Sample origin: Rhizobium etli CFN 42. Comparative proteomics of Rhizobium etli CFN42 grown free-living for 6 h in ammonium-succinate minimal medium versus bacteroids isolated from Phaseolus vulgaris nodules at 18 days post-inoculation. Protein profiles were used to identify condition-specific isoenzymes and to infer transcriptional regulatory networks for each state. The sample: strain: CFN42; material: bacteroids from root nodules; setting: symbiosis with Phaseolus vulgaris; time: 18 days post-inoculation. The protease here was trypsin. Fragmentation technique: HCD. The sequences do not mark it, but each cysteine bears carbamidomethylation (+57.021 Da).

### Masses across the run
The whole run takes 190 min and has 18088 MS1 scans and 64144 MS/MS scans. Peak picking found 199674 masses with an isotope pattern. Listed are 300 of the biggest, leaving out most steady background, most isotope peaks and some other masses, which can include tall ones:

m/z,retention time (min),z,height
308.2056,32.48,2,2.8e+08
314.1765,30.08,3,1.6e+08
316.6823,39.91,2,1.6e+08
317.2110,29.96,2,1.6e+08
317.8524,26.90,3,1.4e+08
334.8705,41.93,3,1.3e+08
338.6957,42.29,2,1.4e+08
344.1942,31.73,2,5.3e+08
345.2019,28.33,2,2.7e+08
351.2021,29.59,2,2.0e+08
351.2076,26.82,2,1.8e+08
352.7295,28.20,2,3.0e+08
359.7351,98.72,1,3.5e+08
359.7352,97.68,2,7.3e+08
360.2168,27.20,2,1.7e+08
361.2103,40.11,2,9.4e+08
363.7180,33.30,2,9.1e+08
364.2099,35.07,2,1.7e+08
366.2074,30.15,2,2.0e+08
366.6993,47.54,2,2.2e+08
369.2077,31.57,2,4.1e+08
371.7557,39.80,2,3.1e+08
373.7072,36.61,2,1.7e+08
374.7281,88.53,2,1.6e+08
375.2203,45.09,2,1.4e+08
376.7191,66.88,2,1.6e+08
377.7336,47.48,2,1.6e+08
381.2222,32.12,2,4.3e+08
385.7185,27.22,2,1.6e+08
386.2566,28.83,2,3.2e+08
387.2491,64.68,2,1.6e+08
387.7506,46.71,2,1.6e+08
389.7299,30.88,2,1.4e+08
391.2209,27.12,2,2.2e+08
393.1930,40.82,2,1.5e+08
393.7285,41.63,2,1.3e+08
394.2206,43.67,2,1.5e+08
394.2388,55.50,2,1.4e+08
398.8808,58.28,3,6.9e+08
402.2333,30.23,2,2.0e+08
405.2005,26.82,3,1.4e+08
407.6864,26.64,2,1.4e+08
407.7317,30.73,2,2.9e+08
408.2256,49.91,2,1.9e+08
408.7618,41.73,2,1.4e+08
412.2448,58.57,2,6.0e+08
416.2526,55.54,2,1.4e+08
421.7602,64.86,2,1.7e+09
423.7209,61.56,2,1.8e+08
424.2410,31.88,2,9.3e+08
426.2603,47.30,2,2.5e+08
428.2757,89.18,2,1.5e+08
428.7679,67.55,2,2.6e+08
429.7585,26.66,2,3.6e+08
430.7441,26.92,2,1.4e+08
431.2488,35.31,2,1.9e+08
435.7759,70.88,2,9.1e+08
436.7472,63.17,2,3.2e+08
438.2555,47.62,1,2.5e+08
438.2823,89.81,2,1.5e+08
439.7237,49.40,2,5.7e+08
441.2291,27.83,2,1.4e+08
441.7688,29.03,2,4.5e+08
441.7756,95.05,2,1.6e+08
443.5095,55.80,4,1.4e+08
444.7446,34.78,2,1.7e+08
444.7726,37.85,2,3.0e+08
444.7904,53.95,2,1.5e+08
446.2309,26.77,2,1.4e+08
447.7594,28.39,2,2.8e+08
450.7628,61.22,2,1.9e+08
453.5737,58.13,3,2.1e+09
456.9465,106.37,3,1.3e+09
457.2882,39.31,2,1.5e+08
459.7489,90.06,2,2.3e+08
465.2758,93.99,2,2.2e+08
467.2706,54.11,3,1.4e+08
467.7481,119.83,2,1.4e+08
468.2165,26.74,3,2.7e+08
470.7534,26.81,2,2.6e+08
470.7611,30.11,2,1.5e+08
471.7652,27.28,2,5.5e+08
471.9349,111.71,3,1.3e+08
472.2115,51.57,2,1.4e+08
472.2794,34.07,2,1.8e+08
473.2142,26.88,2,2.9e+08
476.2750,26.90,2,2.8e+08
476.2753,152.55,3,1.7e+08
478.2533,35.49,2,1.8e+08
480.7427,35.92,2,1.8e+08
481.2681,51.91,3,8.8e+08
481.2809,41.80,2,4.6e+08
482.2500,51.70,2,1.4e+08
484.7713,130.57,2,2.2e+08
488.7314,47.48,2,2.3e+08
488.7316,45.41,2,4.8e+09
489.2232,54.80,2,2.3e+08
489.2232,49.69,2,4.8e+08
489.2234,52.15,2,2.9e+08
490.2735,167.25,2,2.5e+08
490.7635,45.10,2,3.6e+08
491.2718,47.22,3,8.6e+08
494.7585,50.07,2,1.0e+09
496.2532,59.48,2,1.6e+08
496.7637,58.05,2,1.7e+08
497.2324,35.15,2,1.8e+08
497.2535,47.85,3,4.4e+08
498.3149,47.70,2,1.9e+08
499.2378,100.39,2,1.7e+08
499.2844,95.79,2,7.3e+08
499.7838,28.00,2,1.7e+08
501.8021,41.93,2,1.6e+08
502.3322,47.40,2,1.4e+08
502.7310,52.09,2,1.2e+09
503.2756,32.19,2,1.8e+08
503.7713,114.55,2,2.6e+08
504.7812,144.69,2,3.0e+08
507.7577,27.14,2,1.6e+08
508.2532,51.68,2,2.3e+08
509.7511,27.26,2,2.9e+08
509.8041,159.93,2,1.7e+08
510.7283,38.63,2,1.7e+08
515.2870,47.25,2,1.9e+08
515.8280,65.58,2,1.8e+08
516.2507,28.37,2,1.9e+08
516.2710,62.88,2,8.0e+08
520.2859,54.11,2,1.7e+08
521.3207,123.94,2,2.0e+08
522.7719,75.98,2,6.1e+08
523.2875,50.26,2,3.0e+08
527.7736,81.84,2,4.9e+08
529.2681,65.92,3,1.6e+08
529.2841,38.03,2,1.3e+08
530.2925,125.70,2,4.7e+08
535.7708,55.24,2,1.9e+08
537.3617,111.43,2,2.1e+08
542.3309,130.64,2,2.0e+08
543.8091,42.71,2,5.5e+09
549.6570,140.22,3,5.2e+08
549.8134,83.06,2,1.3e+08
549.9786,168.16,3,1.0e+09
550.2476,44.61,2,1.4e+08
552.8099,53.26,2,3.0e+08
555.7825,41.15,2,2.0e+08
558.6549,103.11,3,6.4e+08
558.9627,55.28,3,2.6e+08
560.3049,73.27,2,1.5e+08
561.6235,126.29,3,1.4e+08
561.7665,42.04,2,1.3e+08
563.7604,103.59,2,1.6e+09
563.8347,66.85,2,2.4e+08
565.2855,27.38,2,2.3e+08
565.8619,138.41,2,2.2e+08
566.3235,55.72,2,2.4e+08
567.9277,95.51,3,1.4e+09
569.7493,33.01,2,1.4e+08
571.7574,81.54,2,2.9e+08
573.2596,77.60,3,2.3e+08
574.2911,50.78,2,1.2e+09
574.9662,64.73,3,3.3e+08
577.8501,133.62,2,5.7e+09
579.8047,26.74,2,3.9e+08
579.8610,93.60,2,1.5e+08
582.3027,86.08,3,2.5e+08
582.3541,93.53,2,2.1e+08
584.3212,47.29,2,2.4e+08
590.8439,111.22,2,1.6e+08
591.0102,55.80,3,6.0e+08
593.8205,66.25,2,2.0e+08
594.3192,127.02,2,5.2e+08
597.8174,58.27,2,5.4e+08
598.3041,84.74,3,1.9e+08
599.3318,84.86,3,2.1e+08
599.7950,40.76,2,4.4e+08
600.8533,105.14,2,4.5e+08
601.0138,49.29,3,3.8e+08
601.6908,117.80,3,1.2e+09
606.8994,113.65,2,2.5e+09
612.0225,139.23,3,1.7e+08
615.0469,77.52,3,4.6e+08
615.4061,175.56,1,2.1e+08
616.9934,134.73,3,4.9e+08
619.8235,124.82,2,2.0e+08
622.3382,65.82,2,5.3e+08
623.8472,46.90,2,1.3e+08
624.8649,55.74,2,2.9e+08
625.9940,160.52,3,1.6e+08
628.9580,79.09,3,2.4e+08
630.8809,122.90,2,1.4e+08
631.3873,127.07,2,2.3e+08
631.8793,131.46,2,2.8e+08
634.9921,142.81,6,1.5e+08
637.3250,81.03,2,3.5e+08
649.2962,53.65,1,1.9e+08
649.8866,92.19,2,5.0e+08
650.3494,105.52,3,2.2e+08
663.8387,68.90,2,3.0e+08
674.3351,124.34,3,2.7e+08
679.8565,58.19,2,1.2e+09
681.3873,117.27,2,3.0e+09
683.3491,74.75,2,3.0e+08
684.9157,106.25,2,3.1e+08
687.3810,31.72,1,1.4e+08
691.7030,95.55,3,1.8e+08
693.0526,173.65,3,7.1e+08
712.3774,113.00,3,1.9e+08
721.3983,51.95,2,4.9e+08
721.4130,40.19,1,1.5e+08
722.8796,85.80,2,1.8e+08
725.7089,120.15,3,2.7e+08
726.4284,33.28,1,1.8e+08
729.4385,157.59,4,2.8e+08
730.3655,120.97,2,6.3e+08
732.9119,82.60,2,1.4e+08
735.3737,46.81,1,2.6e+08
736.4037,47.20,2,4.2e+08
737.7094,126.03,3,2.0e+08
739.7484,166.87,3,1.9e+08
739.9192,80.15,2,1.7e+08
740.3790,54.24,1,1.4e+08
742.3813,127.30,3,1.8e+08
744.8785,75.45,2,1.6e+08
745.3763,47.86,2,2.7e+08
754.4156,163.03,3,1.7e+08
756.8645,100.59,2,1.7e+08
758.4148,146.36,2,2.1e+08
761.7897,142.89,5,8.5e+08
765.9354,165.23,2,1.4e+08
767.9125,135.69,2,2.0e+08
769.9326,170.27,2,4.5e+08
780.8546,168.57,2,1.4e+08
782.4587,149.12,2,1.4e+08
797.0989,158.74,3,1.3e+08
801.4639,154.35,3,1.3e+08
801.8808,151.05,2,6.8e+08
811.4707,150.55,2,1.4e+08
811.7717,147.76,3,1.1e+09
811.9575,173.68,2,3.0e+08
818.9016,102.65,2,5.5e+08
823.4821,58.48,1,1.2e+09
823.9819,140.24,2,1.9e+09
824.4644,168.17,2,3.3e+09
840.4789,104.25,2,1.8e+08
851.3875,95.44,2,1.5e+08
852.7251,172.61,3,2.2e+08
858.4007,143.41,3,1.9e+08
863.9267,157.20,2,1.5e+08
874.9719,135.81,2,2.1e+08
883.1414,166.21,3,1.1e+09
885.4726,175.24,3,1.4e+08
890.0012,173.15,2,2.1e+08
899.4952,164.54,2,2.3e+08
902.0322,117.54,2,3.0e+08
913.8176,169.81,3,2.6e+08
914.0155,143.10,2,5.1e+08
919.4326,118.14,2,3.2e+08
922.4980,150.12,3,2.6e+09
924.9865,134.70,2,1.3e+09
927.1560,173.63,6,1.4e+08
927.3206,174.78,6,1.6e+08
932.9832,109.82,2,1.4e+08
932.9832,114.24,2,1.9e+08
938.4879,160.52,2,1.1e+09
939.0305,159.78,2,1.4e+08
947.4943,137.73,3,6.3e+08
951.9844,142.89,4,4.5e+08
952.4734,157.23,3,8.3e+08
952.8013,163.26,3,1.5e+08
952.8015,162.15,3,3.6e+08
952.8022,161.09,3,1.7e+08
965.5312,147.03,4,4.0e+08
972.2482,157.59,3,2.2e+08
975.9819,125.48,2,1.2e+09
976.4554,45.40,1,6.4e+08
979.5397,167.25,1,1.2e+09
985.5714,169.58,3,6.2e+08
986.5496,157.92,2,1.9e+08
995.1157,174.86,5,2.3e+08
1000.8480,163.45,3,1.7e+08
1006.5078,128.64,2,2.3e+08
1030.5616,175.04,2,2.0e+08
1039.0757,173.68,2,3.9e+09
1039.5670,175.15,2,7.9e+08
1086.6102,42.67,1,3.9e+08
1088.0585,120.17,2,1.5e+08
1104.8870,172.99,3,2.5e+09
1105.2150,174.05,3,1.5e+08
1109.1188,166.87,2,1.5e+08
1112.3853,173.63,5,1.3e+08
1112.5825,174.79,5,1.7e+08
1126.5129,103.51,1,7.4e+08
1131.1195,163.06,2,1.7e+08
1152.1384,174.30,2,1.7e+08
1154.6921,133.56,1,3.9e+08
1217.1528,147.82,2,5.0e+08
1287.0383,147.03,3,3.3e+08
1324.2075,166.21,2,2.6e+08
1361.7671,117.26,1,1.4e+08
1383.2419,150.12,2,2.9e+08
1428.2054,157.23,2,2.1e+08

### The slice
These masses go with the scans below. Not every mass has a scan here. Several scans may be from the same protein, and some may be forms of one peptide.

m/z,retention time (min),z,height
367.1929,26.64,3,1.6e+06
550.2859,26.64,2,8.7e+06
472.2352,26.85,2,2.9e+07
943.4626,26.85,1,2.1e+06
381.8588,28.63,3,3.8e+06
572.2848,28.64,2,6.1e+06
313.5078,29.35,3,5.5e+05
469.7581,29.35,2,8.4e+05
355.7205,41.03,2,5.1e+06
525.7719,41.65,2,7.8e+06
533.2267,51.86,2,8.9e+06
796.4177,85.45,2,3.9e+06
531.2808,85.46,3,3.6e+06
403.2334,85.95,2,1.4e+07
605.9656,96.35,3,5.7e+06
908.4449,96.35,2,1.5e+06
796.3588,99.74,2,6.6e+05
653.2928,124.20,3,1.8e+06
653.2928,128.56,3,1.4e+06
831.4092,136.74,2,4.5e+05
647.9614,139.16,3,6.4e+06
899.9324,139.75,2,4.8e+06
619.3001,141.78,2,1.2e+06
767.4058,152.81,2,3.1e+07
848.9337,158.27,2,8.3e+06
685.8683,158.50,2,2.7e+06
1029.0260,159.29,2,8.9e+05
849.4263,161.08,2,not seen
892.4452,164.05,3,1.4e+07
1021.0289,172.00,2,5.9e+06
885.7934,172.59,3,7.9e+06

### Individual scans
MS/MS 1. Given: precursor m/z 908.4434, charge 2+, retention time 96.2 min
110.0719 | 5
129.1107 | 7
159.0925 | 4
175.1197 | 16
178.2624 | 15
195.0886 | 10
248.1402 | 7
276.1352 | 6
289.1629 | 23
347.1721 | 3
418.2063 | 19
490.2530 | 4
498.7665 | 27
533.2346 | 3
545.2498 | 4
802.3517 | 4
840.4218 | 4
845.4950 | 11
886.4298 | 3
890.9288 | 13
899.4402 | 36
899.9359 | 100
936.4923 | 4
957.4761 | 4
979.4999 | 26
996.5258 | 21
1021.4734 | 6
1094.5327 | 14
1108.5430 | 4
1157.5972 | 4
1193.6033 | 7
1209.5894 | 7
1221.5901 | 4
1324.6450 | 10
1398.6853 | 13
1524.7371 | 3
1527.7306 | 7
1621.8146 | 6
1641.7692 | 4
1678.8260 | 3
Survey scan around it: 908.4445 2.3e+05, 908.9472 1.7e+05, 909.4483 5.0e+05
Candidates:
1. QFAGWTEPPIRDENR: confident, 99%
Source protein: Oxidoreductase protein (mocA, Q2K6N8)
Identified fragments:
parent-NH3++: 899.9359
parent-H2O++: 899.4402
y8++: 498.7665
y8-NH3: 979.4999
y2: 289.1629
y8: 996.5258
y3: 418.2063
y1: 175.1197
b12: 1398.6853
y10-NH3: 1209.5894
b13: 1527.7306
a2: 248.1402
b2: 276.1352
imm. W: 159.0925
b7-H2O: 802.3517
b14: 1641.7692
y9-NH3: 1108.5430
y8-NH3++: 490.2530
y4: 533.2346
b3: 347.1721

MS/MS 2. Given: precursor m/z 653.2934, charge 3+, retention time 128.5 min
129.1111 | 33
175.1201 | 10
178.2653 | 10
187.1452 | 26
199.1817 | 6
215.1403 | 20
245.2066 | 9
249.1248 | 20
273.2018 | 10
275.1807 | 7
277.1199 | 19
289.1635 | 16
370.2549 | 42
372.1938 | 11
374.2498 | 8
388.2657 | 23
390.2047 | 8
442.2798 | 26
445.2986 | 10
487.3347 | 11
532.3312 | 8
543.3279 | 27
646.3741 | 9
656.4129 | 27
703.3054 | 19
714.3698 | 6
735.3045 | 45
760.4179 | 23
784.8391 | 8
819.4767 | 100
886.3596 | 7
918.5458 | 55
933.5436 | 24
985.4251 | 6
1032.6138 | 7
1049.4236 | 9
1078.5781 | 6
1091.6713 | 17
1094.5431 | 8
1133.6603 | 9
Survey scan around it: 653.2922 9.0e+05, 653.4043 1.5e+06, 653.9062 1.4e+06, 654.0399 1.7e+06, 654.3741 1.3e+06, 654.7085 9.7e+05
Candidates:
1. EFIVPEGHYFM[+15.9949]MGDNR: possible, 50%
2. EFIVPEGHYFMM[+15.9949]GDNR: possible, 40%
Same sequence; the site is what is uncertain.
Source protein: Signal peptidase I (lepB, Q2KAE4)
Identified fragments, taking the likeliest candidate:
y12++: 735.3045
a2: 249.1248
b2: 277.1199
y12-CH4SO++: 703.3054
y2: 289.1635
b3-H2O: 372.1938
y1: 175.1201
y8: 1049.4236
b3: 390.2047
y13++: 784.8391
y7: 886.3596
y8-CH4SO: 985.4251

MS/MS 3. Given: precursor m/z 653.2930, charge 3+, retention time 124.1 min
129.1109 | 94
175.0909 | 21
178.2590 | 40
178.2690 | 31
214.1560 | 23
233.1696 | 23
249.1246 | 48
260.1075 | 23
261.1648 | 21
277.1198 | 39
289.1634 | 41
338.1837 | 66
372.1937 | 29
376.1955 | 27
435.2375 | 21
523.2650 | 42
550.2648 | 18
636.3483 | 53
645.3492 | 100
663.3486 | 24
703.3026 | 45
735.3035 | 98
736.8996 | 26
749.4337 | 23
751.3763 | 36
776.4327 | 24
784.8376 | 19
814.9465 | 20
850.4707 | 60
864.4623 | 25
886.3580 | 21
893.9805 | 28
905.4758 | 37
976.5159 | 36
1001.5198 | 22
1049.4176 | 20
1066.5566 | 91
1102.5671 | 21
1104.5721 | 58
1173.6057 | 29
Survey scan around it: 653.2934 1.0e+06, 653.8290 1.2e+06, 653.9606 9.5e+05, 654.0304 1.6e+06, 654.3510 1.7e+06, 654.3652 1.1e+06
Candidates:
1. EFIVPEGHYFM[+15.9949]MGDNR: possible, 50%
2. EFIVPEGHYFMM[+15.9949]GDNR: possible, 40%
Same sequence; the site is what is uncertain.
Source protein: Signal peptidase I (lepB, Q2KAE4)
Identified fragments, taking the likeliest candidate:
y12++: 735.3035
a2: 249.1246
y12-CH4SO++: 703.3026
y2: 289.1634
b2: 277.1198
b3-H2O: 372.1937
y7: 886.3580
y8: 1049.4176
y13++: 784.8376
Another precursor seems to contribute: AMGAAELLDYPR, charge 2, m/z 653.83; its peaks: b3 260.1075, y3 435.2375, y4 550.2648, y5 663.3486, y6 776.4327, y7 905.4758, y8 976.5159, y10 1104.5721

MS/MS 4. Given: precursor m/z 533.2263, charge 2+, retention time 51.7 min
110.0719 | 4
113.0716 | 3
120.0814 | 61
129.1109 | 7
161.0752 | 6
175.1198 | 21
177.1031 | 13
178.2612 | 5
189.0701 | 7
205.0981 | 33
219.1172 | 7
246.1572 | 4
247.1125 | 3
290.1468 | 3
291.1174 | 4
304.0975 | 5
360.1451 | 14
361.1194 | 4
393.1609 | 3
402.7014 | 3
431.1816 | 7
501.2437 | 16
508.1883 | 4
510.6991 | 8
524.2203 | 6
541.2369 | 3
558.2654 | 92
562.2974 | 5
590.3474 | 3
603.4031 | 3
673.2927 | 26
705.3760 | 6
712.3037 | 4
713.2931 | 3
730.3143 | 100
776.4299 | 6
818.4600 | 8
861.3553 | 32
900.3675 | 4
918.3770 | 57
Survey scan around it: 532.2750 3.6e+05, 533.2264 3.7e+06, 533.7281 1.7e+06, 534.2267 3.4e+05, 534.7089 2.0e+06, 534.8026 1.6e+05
Candidates:
1. FGMGDGPNDR: confident, 99%
Source protein: Oxidoreductase protein (mocA, Q2K6N8)
Identified fragments:
y7: 730.3143
y5: 558.2654
imm. F: 120.0814
y9: 918.3770
b2: 205.0981
y8: 861.3553
y6: 673.2927
y1: 175.1198
y4: 501.2437
a2: 177.1031
internal GM: 189.0701
y8++: 431.1816
parent-H2O++: 524.2203
internal GM-CO: 161.0752
internal MGD: 304.0975
y7-H2O: 712.3037
b5: 508.1883
internal GMGD: 361.1194
y9-H2O: 900.3675
y7-NH3: 713.2931
y2: 290.1468
y5-NH3: 541.2369
b4: 393.1609

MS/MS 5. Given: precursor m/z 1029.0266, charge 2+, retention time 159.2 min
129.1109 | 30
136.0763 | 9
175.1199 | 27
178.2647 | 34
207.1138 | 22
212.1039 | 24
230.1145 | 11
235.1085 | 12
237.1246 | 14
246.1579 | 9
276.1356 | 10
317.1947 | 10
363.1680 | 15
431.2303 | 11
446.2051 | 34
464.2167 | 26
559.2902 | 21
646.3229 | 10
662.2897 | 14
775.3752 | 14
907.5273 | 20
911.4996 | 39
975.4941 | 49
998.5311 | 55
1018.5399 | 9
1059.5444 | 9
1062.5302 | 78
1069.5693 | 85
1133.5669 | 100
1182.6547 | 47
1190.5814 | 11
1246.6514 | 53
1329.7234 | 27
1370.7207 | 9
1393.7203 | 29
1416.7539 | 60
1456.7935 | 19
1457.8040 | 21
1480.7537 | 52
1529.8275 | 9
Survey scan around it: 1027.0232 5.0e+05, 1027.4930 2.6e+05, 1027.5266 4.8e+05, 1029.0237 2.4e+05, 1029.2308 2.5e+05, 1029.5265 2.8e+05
Candidates:
1. SFQTLSFIASPTM[+15.9949]EALAAR: confident, 99%
Source protein: NAD kinase (nadK, Q2K9N6)
Identified fragments:
y11: 1133.5669
y11-CH4SO: 1069.5693
y10: 1062.5302
y14-CH4SO: 1416.7539
y10-CH4SO: 998.5311
y12: 1246.6514
y14: 1480.7537
y9: 975.4941
y12-CH4SO: 1182.6547
y9-CH4SO: 911.4996
b4-H2O: 446.2051
y13: 1393.7203
y1: 175.1199
y13-CH4SO: 1329.7234
b4: 464.2167
internal QT-H2O: 212.1039
a2: 207.1138
b5-H2O: 559.2902
b3: 363.1680
b2: 235.1085
internal QT: 230.1145
b6-H2O: 646.3229
internal FQ: 276.1356
y3: 317.1947
y2: 246.1579

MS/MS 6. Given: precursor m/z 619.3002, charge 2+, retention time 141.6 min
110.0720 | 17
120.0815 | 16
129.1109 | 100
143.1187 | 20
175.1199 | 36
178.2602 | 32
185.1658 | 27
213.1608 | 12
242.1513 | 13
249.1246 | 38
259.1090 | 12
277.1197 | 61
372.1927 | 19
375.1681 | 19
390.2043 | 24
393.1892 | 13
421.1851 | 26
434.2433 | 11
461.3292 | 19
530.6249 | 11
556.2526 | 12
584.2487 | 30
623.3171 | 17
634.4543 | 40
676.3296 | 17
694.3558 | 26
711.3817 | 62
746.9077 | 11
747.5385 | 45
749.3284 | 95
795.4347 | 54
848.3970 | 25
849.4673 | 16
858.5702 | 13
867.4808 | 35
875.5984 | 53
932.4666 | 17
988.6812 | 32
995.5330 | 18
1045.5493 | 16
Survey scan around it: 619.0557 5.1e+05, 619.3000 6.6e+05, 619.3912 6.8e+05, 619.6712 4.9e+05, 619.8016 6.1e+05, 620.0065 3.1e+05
Candidates:
1. EFIVPEGHYF: likely, 70%
2. something else: unlikely, 30%
Source protein: Signal peptidase I (lepB, Q2KAE4), if the peptide is right
Identified fragments:
y6: 749.3284
b2: 277.1197
a2: 249.1246
internal PEGHY: 584.2487
internal PEGH: 421.1851
y7: 848.3970
b3: 390.2043
b3-H2O: 372.1927
y6++: 375.1681
imm. H: 110.0720
imm. F: 120.0815
b2-H2O: 259.1090

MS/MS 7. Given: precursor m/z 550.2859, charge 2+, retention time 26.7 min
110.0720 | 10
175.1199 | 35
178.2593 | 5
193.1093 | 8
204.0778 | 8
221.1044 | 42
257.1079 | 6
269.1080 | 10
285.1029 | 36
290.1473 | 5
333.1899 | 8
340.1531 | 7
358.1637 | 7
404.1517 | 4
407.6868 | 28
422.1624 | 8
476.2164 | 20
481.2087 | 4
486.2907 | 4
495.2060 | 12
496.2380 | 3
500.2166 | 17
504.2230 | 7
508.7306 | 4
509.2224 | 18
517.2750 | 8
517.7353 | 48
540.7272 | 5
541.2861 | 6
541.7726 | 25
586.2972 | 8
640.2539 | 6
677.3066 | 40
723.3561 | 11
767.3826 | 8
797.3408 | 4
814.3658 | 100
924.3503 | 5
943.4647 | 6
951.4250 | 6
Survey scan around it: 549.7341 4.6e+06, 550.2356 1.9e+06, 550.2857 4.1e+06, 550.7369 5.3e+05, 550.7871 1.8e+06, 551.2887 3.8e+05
Candidates:
1. RNQAAPEGTR: probable, 90%
Source protein: Oxidoreductase protein (mocA, Q2K6N8)
Identified fragments:
y1: 175.1199
parent-NH3++: 541.7726
b7: 767.3826
y3: 333.1899
b5: 541.2861
y9: 943.4647

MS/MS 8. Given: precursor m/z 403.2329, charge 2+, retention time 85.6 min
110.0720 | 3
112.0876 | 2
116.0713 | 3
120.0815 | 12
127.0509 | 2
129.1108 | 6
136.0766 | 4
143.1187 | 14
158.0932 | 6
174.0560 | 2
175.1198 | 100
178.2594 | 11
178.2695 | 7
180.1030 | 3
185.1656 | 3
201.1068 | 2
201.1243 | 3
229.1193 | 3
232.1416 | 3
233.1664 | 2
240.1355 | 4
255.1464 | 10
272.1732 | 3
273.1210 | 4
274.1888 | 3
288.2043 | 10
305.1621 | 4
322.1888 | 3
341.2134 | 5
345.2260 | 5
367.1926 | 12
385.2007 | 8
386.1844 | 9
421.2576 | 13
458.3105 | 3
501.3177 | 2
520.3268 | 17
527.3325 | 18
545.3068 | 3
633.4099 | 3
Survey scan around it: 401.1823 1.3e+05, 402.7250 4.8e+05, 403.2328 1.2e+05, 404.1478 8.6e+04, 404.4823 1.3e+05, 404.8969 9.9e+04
Candidates:
1. GDIVVFR: possible, 50%
2. GDLVVFR: possible, 50%
The sequence fits with Ile and with Leu.
Source protein: Signal peptidase I (lepB, Q2KAE4)
Identified fragments, taking the likeliest candidate:
y1: 175.1198
y4: 520.3268
y3: 421.2576
imm. F: 120.0815
y1-NH3: 158.0932
y2-NH3: 305.1621
y2: 322.1888
internal DI: 229.1193
internal DI-CO: 201.1243
y5: 633.4099
imm. R-NH3: 112.0876

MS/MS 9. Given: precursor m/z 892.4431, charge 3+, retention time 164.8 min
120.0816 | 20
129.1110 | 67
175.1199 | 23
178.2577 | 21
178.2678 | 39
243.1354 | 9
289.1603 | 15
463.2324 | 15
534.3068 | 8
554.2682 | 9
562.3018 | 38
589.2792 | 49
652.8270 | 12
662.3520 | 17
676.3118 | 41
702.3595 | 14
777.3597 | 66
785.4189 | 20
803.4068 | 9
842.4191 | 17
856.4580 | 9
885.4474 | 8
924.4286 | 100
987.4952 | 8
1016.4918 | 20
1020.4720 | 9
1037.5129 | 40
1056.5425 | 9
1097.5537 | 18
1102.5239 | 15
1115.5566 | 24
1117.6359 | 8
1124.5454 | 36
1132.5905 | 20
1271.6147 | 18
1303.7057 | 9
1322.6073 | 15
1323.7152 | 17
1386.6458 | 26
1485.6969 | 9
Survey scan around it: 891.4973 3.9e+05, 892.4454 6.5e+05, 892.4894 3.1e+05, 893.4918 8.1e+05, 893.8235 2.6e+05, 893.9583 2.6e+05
Candidates: no confident match

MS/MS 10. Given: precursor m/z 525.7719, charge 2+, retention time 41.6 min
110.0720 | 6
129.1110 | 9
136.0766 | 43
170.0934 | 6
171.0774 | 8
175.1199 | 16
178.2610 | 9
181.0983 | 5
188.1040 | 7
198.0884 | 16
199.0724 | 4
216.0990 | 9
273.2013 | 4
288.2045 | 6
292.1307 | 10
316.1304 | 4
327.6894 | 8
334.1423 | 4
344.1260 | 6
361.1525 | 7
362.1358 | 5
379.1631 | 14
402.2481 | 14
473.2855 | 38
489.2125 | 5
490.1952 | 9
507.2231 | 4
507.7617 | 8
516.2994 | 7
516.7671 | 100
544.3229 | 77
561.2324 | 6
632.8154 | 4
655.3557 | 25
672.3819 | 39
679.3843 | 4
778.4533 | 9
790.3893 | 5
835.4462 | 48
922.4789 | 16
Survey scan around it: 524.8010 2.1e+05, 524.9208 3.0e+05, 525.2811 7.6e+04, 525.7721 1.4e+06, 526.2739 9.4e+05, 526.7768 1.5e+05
Candidates:
1. QSYQAANLR: confident, 99%
Source protein: NAD kinase (nadK, Q2K9N6)
Identified fragments:
parent-H2O++: 516.7671
y5: 544.3229
y7: 835.4462
imm. Y: 136.0766
y6: 672.3819
y4: 473.2855
y6-NH3: 655.3557
y8: 922.4789
y1: 175.1199
b2-H2O: 198.0884
b3: 379.1631
y3: 402.2481
internal YQ: 292.1307
b2: 216.0990
b4-NH3: 490.1952
b3-H2O: 361.1525
a2: 188.1040
y2: 288.2045
b5-NH3: 561.2324
b3-NH3: 362.1358
b4-H2O: 489.2125
b2-NH3: 199.0724
b4: 507.2231

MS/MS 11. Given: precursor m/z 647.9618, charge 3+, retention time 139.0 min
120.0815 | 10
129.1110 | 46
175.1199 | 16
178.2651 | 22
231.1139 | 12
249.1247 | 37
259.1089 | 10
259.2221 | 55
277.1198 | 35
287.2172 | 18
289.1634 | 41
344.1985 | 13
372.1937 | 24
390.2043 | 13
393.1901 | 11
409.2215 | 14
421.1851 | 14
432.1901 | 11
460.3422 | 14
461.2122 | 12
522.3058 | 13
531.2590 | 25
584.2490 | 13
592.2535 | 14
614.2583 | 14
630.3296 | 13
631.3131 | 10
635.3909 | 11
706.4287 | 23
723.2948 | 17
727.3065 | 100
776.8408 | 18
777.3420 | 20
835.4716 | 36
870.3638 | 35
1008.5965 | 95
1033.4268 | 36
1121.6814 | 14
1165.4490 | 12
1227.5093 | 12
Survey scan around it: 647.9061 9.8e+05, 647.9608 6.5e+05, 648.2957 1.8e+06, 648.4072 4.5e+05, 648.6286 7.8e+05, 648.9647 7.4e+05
Candidates:
1. EFIVPEGHYFMMGDNR: confident, 99%
Source protein: Signal peptidase I (lepB, Q2KAE4)
Identified fragments:
y12++: 727.3065
y2: 289.1634
a2: 249.1247
y8: 1033.4268
y7: 870.3638
b2: 277.1198
b3-H2O: 372.1937
y13++ M+1: 777.3420
y13++: 776.8408
y6: 723.2948
y1: 175.1199
y5: 592.2535
internal PEGH: 421.1851
y10++: 614.2583
internal PEGHY: 584.2490
b3: 390.2043
y10: 1227.5093
y4: 461.2122
imm. F: 120.0815
b2-H2O: 259.1089

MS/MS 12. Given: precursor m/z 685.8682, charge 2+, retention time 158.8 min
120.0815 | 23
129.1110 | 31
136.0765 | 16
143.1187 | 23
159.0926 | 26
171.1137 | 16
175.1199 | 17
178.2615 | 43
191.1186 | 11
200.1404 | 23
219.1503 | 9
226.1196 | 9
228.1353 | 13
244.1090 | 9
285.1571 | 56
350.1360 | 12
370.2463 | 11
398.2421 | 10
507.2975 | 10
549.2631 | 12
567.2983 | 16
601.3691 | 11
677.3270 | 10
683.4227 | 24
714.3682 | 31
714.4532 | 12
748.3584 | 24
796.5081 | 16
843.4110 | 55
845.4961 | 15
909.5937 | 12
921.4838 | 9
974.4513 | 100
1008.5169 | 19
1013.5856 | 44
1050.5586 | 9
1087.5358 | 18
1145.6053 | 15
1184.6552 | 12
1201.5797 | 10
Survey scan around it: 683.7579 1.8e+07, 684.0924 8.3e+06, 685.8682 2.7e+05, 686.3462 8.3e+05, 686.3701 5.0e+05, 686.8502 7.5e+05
Candidates:
1. WGNPAMIALLER: confident, 99%
Source protein: Murein endopeptidase protein (mepA, Q2KDT7)
Identified fragments:
y9: 1013.5856
imm. W: 159.0926
y1: 175.1199
y7: 845.4961
y11: 1184.6552
y6: 714.4532
y5: 601.3691
y9++: 507.2975
b10-NH3: 1050.5586
b2: 244.1090
Another precursor seems to contribute: AYDILIGPGLIAR, charge 2, m/z 686.41; its peaks: b3 350.1360, y7 683.4227, y8 796.5081, y9 909.5937

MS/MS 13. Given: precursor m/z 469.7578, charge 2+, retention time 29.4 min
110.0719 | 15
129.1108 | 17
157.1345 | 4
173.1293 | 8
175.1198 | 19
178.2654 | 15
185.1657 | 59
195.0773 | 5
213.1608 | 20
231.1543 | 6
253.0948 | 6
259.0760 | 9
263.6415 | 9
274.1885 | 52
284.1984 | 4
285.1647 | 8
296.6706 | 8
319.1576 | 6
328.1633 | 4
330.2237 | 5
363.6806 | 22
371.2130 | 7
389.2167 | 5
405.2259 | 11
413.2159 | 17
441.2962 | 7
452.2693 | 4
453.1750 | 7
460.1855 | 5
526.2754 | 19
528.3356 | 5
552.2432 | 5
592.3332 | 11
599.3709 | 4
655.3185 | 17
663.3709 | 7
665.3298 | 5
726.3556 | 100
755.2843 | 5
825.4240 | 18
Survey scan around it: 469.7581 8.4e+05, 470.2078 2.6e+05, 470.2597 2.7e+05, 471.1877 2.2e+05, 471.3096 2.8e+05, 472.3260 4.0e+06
Candidates:
1. IVAEHDVR: confident, 99%
Source protein: Probable propionate-CoA ligase protein (RHE_CH04114, Q2K2S9)
Identified fragments:
y6: 726.3556
a2: 185.1657
y2: 274.1885
y6++: 363.6806
b2: 213.1608
y1: 175.1198
y4: 526.2754
y7: 825.4240
y5: 655.3185
y7++: 413.2159
imm. H: 110.0719
y4++: 263.6415
internal AEHD: 453.1750
y5-H2O++: 319.1576
internal HD: 253.0948
y3: 389.2167
b6: 665.3298
y5++: 328.1633
b3: 284.1984

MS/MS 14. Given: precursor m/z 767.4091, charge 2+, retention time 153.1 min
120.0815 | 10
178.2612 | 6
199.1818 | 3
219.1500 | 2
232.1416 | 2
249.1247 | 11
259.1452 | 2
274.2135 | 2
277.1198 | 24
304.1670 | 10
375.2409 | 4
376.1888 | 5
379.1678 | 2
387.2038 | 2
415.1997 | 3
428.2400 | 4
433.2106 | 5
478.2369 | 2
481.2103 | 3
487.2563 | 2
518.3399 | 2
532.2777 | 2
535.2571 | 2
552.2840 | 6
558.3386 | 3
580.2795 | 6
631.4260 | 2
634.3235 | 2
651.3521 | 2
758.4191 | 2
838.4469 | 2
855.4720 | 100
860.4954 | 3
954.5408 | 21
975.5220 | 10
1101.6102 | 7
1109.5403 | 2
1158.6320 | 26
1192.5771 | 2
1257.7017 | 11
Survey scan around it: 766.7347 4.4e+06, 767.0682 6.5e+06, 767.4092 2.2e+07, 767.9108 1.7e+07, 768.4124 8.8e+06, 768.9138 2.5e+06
Candidates:
1. FEVGFVPAENLVGR: confident, 99%
Source protein: Signal peptidase I (lepB, Q2KAE4)
Identified fragments:
y8: 855.4720
y11: 1158.6320
b2: 277.1198
y9: 954.5408
y12: 1257.7017
a2: 249.1247
imm. F: 120.0815
internal VGF: 304.1670
y10: 1101.6102
b5: 580.2795
a5: 552.2840
b4: 433.2106
b3: 376.1888
y8++: 428.2400
y5: 558.3386
b4-H2O: 415.1997
y8-NH3: 838.4469
y7: 758.4191
y2: 232.1416

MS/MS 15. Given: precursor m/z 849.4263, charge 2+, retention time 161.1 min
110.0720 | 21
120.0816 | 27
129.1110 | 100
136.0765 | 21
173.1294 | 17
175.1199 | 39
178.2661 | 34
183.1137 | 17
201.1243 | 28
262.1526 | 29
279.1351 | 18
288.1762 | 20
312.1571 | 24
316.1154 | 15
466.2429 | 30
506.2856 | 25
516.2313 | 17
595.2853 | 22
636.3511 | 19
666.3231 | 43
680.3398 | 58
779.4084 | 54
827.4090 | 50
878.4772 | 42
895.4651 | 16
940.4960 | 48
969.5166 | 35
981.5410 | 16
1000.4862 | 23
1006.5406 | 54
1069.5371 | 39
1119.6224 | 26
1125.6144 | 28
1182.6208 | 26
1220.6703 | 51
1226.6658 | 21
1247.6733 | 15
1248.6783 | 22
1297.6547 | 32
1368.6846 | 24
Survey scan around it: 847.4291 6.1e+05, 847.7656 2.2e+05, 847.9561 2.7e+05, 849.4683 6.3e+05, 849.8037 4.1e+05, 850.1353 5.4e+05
Candidates:
1. LSEADLELFGPHLQQ[+0.9840]: likely, 65%
2. LSEADLELFGPHLQ[+0.9840]Q: unlikely, 20%
Same sequence; the site is what is uncertain.
Source protein: Oxidoreductase protein (mocA, Q2K6N8)
Identified fragments, taking the likeliest candidate:
y6: 680.3398
y7: 827.4090
y8: 940.4960
y9: 1069.5371
y11: 1297.6547
b2: 201.1243
imm. F: 120.0816
y10: 1182.6208
y12: 1368.6846
b3-H2O: 312.1571
imm. H: 110.0720
a2: 173.1294
b5: 516.2313
b2-H2O: 183.1137
internal EAD: 316.1154

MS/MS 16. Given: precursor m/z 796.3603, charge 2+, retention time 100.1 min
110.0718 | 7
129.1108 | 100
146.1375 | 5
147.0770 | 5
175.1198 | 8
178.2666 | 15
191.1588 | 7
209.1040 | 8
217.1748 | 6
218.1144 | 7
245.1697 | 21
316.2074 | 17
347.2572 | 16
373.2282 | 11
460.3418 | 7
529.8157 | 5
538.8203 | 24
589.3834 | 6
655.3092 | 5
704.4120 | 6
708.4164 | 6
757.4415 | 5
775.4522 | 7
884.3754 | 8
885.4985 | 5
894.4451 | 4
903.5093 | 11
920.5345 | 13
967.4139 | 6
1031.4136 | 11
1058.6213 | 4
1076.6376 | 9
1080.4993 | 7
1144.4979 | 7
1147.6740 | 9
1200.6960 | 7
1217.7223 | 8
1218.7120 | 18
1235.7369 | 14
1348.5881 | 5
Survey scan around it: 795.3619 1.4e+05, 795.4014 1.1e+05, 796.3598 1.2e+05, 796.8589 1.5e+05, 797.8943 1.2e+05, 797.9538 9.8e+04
Candidates:
1. GSVGFLM[+15.9949]NDYSTER: probable, 90%
Source protein: NAD kinase (nadK, Q2K9N6)
Identified fragments:
y8: 1031.4136
y7: 884.3754
y1: 175.1198
y9-CH4SO: 1080.4993
y9: 1144.4979
y8-CH4SO: 967.4139
y5: 655.3092
y11: 1348.5881

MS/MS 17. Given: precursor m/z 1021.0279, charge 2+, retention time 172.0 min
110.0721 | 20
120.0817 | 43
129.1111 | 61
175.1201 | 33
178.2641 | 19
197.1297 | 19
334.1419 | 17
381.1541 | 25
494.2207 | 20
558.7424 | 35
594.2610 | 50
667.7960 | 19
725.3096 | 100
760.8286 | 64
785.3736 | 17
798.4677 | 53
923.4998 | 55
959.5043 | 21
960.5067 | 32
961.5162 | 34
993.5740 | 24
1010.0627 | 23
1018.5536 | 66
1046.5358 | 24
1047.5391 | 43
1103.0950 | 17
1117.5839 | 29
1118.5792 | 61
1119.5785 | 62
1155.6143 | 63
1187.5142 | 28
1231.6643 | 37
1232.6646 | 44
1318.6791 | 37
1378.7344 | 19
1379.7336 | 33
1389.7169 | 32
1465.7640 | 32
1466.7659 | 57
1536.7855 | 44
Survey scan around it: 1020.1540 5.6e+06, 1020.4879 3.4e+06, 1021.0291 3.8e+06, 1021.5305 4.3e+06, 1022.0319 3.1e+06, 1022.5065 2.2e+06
Compared with scan 5, the neutral mass is about 16.00 Da lighter. Shared peaks include scan 5's y1. Moved by the same mass: scan 5's y9 to 959.5043, y10 to 1046.5358, y11 to 1117.5839.
Candidates:
1. SFQTLSFIASPTMEALAAR: possible, 60%
2. something else: possible, 40%
Source protein: NAD kinase (nadK, Q2K9N6), if the peptide is right
Identified fragments:
imm. F: 120.0817
y1: 175.1201
y11: 1117.5839
y10: 1046.5358
y9: 959.5043

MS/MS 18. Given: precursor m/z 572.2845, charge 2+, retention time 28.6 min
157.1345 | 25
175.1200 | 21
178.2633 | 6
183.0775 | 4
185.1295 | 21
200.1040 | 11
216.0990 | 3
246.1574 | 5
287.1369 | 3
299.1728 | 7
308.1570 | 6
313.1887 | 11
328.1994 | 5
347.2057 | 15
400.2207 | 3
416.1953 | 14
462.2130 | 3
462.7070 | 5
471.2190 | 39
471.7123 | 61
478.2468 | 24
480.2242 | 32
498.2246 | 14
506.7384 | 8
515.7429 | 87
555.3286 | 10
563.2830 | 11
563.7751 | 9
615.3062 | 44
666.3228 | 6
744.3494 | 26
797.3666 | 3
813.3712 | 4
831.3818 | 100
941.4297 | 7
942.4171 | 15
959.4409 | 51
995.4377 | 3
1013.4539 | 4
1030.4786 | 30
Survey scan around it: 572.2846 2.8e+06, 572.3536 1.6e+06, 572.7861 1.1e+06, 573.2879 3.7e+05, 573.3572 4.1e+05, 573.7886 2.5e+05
Candidates:
1. IAQSEHMTAR: confident, 99%
Source protein: NAD kinase (nadK, Q2K9N6)
Identified fragments:
y7: 831.3818
y9++: 515.7429
y8-NH3++: 471.7123
y8: 959.4409
y5: 615.3062
y8-H2O++: 471.2190
y8++: 480.2242
y9: 1030.4786
y6: 744.3494
a2: 157.1345
y4: 478.2468
y1: 175.1200
b2: 185.1295
y3: 347.2057
y8-NH3: 942.4171
y7++: 416.1953
parent-H2O++: 563.2830
b3: 313.1887
internal AQ: 200.1040
parent-NH3++: 563.7751
y9-H2O++: 506.7384
y8-H2O: 941.4297
b6: 666.3228
y5++: 308.1570
y2: 246.1574
y7-H2O: 813.3712
y9-NH3: 1013.4539
b7: 797.3666
internal QS: 216.0990
b4: 400.2207
internal AQS: 287.1369

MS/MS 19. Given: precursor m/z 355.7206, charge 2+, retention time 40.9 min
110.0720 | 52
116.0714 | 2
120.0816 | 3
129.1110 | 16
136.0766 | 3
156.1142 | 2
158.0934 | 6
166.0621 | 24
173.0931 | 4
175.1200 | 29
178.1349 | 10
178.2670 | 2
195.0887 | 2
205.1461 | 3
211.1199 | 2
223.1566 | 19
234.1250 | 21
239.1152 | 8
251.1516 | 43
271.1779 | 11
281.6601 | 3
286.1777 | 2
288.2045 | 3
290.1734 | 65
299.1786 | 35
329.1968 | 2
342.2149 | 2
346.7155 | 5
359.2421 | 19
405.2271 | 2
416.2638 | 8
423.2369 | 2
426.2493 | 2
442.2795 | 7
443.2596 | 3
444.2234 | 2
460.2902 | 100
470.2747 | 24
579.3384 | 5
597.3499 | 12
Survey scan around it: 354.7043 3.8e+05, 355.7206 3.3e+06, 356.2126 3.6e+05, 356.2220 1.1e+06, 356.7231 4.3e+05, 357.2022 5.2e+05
Candidates: not identified

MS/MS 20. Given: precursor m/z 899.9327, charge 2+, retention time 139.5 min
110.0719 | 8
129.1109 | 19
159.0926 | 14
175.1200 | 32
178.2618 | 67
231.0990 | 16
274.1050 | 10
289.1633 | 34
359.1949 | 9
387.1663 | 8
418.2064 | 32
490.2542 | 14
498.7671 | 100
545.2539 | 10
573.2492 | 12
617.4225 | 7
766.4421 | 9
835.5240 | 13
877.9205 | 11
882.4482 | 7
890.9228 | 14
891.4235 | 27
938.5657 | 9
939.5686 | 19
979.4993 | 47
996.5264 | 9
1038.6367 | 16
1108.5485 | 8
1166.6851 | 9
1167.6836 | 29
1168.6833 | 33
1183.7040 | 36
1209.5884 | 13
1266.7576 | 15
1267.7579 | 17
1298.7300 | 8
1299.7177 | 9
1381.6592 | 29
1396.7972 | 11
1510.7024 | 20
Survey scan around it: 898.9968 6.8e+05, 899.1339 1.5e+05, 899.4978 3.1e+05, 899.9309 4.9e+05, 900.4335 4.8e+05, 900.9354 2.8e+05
Compared with scan 1, this peptide measures about 17.02 Da lighter. Recurring here: scan 1's y1, y2, y3, y8 and y8++. Moved by the same mass: scan 1's b12 to 1381.6592, b13 to 1510.7024.
Candidates:
1. [-17.0265]-QFAGWTEPPIRDENR: probable, 90%
Source protein: Oxidoreductase protein (mocA, Q2K6N8)
Identified fragments:
y8++: 498.7671
y8-NH3: 979.4993
y2: 289.1633
y1: 175.1200
y3: 418.2064
b12: 1381.6592
parent-NH3++: 891.4235
b13: 1510.7024
internal TE: 231.0990
y8-NH3++: 490.2542
imm. W: 159.0926
parent-H2O++: 890.9228
y10-NH3: 1209.5884
b5: 573.2492
a5: 545.2539
y8: 996.5264
y9-NH3: 1108.5485
b4: 387.1663
y7-NH3: 882.4482

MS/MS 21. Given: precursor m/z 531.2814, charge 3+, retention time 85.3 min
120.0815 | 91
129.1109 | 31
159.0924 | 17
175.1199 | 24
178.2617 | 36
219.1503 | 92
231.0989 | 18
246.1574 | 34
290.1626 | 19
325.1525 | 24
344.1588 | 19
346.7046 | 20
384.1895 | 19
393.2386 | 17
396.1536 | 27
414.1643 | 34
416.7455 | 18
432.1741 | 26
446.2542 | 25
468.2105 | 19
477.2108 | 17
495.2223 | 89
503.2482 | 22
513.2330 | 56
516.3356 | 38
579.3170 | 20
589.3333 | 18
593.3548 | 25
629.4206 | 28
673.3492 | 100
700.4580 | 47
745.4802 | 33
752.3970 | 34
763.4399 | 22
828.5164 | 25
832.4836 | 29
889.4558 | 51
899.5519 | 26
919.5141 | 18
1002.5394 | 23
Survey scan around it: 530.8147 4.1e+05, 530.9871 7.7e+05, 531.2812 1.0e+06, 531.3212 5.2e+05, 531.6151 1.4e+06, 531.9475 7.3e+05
Candidates:
1. FVSQQIHYTLEAR: confident, 99%
Source protein: Oxidoreductase protein (mocA, Q2K6N8)
Identified fragments:
y11++: 673.3492
a2: 219.1503
imm. F: 120.0815
y7: 889.4558
y6: 752.3970
y2: 246.1574
y1: 175.1199
y8: 1002.5394
internal SQQ: 344.1588
y5: 589.3333

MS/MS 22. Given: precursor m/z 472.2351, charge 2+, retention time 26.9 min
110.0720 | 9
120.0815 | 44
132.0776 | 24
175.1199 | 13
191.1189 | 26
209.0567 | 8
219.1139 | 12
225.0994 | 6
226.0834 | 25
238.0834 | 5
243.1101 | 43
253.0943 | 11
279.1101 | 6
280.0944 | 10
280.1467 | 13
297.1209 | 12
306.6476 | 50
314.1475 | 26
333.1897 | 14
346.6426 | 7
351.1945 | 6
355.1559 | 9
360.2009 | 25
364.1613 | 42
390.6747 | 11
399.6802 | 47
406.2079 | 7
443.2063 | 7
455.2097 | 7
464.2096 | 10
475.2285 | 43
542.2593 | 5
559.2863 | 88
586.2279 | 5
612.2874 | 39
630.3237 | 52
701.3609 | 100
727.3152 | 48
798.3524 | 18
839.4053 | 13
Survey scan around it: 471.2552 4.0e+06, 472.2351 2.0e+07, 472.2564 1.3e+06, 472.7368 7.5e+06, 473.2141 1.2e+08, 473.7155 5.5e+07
Candidates:
1. NQAAPEGTR: confident, 99%
Source protein: Oxidoreductase protein (mocA, Q2K6N8)
Identified fragments:
y7: 701.3609
y5: 559.2863
y6: 630.3237
b2: 243.1101
b3: 314.1475
b2-NH3: 226.0834
y3: 333.1897
y5++: 280.1467
y1: 175.1199
b3-NH3: 297.1209
y8-H2O++: 406.2079
b2-H2O: 225.0994
y5-NH3: 542.2593
Another precursor seems to contribute: FADHDANR, charge 2, m/z 473.21; its peaks: b2 219.1139, y3 360.2009, y4 475.2285, b5 586.2279, y5 612.2874, y6 727.3152, y7 798.3524

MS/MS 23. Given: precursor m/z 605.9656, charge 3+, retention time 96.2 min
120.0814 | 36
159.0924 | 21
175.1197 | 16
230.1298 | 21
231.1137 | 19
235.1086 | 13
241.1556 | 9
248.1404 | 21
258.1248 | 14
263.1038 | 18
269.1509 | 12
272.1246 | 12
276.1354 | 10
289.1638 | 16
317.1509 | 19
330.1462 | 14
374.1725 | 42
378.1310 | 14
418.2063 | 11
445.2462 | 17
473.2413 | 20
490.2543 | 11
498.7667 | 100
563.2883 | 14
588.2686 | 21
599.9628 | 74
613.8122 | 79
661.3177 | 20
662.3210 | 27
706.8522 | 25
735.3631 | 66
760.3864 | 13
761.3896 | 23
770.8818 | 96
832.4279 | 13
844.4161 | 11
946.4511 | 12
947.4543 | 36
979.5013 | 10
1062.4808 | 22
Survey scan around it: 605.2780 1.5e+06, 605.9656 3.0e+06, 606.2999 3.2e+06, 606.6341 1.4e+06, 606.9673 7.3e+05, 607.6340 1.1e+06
The same neutral mass as scan 1, in a different charge state and at about the same time. Shared peaks include scan 1's b2, y1, y2, y3 and y8++.
Candidates:
1. QFAGWTEPPIRDENR: confident, 99%
Source protein: Oxidoreductase protein (mocA, Q2K6N8)
Identified fragments:
y8++: 498.7667
y13++: 770.8818
y10++: 613.8122
parent-H2O+++: 599.9628
y12++: 735.3631
imm. F: 120.0814
y11++: 706.8522
imm. W: 159.0924
a2: 248.1404
y2: 289.1638
y1: 175.1197
b3-NH3: 330.1462
b2-H2O: 258.1248
y9++: 563.2883
y14++: 844.4161
y8-NH3++: 490.2543
y3: 418.2063
y8-NH3: 979.5013
b2: 276.1354
Another precursor seems to contribute: FDDAVDELER, charge 2, m/z 604.78; its peaks: b2 263.1038, b3 378.1310, y5 661.3177, y6 760.3864, y8 946.4511

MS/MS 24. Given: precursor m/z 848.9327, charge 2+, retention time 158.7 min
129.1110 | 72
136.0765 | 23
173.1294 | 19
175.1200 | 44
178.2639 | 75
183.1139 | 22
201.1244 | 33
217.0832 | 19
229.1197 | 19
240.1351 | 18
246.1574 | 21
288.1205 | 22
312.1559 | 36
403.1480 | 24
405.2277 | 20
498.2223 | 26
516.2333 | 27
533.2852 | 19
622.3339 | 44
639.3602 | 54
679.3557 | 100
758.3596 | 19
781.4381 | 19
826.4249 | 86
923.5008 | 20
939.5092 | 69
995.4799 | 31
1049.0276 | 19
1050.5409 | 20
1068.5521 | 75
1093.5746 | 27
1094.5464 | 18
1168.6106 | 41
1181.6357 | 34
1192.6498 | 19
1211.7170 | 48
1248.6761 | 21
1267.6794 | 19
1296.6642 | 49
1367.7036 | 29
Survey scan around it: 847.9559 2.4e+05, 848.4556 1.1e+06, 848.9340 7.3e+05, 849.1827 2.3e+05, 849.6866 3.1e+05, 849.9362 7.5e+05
Candidates:
1. LSEADLELFGPHLQQ: confident, 99%
Source protein: Oxidoreductase protein (mocA, Q2K6N8)
Identified fragments:
y6: 679.3557
y7: 826.4249
y9: 1068.5521
y8: 939.5092
y11: 1296.6642
y5: 622.3339
b3-H2O: 312.1559
y10: 1181.6357
b2: 201.1244
y12: 1367.7036
b5: 516.2333
b5-H2O: 498.2223
internal SEAD: 403.1480
b2-H2O: 183.1139
internal SEA: 288.1205
y9-H2O: 1050.5409
internal GPHL: 405.2277
a2: 173.1294
internal SE: 217.0832
internal DL: 229.1197
b7: 758.3596

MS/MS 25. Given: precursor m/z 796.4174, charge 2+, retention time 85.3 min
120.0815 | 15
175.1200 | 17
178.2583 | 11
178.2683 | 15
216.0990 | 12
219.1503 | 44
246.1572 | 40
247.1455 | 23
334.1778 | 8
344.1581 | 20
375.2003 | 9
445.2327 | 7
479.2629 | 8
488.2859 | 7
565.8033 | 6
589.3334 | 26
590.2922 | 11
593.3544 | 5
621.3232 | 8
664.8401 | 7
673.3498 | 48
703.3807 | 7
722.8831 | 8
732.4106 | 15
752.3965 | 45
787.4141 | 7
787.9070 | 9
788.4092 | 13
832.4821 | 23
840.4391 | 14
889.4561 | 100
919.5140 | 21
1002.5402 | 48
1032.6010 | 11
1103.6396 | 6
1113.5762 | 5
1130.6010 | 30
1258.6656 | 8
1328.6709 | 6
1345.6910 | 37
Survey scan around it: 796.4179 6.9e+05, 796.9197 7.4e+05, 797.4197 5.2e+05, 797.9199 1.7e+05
The same neutral mass as scan 21, in a different charge state and at about the same time. Shared peaks include that scan's y1, y2, y5, y6, y7, y8 and y11++.
Candidates:
1. FVSQQIHYTLEAR: confident, 99%
Source protein: Oxidoreductase protein (mocA, Q2K6N8)
Identified fragments:
y7: 889.4561
y11++: 673.3498
y8: 1002.5402
y6: 752.3965
a2: 219.1503
y2: 246.1572
y11: 1345.6910
y9: 1130.6010
y5: 589.3334
b2: 247.1455
internal SQQ: 344.1581
y1: 175.1200
imm. F: 120.0815
b7: 840.4391
parent-NH3++ M+1: 788.4092
internal SQ: 216.0990
b5: 590.2922
parent-NH3++: 787.9070
y3: 375.2003
y10-NH3++: 621.3232
b3: 334.1778
y10: 1258.6656
y12++: 722.8831
y4: 488.2859
b11-H2O++: 664.8401
y7++: 445.2327
parent-H2O++: 787.4141
b6: 703.3807
b11-H2O: 1328.6709
y9++: 565.8033
y9-NH3: 1113.5762
Another precursor seems to contribute: AAMDTALSPAAPAHLR, charge 2, m/z 796.92; its peaks: y5 593.3544, y8 832.4821, y9 919.5140, y10 1032.6010, y11 1103.6396

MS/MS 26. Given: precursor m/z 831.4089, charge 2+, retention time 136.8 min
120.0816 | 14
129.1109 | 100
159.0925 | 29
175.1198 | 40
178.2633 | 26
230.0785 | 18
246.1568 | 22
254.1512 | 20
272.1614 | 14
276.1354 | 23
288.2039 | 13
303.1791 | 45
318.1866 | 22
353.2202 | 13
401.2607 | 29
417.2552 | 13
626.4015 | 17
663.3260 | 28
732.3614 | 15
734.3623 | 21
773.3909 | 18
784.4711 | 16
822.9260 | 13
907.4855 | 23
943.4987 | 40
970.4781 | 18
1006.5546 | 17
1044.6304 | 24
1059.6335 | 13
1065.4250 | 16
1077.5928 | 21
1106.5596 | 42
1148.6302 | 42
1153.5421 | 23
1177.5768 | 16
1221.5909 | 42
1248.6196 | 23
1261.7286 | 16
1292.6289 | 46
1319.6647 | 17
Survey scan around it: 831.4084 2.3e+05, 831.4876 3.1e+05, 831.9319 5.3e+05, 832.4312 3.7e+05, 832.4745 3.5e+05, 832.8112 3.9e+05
Candidates: unassigned

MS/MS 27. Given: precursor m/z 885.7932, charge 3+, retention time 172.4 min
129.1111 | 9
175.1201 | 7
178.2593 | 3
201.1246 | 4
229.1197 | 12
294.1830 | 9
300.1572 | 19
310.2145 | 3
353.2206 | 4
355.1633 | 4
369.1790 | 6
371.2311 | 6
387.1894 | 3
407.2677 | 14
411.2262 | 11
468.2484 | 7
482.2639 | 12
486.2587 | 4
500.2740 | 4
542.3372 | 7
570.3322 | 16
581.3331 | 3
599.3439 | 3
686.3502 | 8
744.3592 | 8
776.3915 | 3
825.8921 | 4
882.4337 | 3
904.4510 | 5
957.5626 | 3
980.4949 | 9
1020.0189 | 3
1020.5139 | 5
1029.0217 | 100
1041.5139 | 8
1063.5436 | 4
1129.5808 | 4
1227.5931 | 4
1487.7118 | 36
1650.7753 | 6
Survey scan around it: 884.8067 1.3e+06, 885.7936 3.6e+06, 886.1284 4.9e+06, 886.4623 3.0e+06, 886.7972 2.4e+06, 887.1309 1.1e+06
Candidates:
1. LDAVSLPPVLYPYWHQLNTASDR: possible, 50%
2. LDAVSLPPVIYPYWHQLNTASDR: possible, 50%
The sequence fits with Ile and with Leu.
Source protein: Oxidoreductase protein (mocA, Q2K6N8)
Identified fragments, taking the likeliest candidate:
y17++: 1029.0217
y12: 1487.7118
b3: 300.1572
internal PPVLY: 570.3322
internal LPPV: 407.2677
b2: 229.1197
internal PPV: 294.1830
y16++: 980.4949
y9: 1041.5139
y12++: 744.3592
b5-H2O: 468.2484
y1: 175.1201
y13: 1650.7753
internal AVSL: 371.2311
y17-NH3++: 1020.5139
y8: 904.4510
y13++: 825.8921
y10: 1227.5931
a2: 201.1246
b5: 486.2587
y17-H2O++: 1020.0189
b6-H2O: 581.3331
internal PVL: 310.2145
y14++: 882.4337
b6: 599.3439
y7: 776.3915

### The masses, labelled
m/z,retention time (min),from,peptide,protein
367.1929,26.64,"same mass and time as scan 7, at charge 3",RNQAAPEGTR,mocA
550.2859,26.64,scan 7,RNQAAPEGTR,mocA
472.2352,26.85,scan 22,NQAAPEGTR,mocA
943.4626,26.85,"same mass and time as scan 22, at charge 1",NQAAPEGTR,mocA
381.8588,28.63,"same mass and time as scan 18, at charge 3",IAQSEHMTAR,nadK
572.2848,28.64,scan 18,IAQSEHMTAR,nadK
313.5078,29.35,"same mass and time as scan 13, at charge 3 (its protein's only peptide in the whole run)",IVAEHDVR,Probable propionate-CoA ligase protein (Q2K2S9) (rests on one peptide)
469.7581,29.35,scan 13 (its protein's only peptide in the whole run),IVAEHDVR,Probable propionate-CoA ligase protein (Q2K2S9) (rests on one peptide)
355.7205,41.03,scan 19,unknown,-
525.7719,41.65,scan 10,QSYQAANLR,nadK
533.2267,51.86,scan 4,FGMGDGPNDR,mocA
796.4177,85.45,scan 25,FVSQQIHYTLEAR,mocA
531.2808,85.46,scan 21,FVSQQIHYTLEAR,mocA
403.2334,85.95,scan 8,GDIVVFR (I or L uncertain),lepB
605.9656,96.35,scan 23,QFAGWTEPPIRDENR,mocA
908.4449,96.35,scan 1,QFAGWTEPPIRDENR,mocA
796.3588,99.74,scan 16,GSVGFLM[+15.9949]NDYSTER,nadK
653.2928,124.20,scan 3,EFIVPEGHYFM[+15.9949]MGDNR (site uncertain),lepB
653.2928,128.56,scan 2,EFIVPEGHYFM[+15.9949]MGDNR (site uncertain),lepB
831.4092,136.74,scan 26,unknown,-
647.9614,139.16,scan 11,EFIVPEGHYFMMGDNR,lepB
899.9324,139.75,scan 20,[-17.0265]-QFAGWTEPPIRDENR,mocA
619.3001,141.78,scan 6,EFIVPEGHYF (uncertain),"lepB, if the peptide is right"
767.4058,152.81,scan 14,FEVGFVPAENLVGR,lepB
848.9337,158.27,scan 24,LSEADLELFGPHLQQ,mocA
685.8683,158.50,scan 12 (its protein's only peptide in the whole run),WGNPAMIALLER,mepA (rests on one peptide)
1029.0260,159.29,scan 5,SFQTLSFIASPTM[+15.9949]EALAAR,nadK
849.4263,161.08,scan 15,LSEADLELFGPHLQQ[+0.9840] (site uncertain),mocA
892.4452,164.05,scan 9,unknown,-
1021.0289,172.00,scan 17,SFQTLSFIASPTMEALAAR (uncertain),"nadK, if the peptide is right"
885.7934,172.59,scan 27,LDAVSLPPVLYPYWHQLNTASDR (I or L uncertain),mocA

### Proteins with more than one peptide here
- Scans 1, 4, 7, 15, 20, 21, 22, 23, 24, 25 and 27: 7 peptides of Oxidoreductase protein (mocA, Q2K6N8). These scans cover residues 90-99, 180-192, 226-250 and 315-352 of its 352 residues.
- Scans 2, 3, 8, 11 and 14: 3 peptides of Signal peptidase I (lepB, Q2KAE4). These scans cover residues 87-93, 177-192 and 200-213 of its 247 residues. Scan 6 may belong here too.
- Scans 5, 10, 16 and 18: 4 peptides of NAD kinase (nadK, Q2K9N6). These scans cover residues 4-22, 69-82, 123-131 and 228-237 of its 257 residues. Scan 17 may belong here too.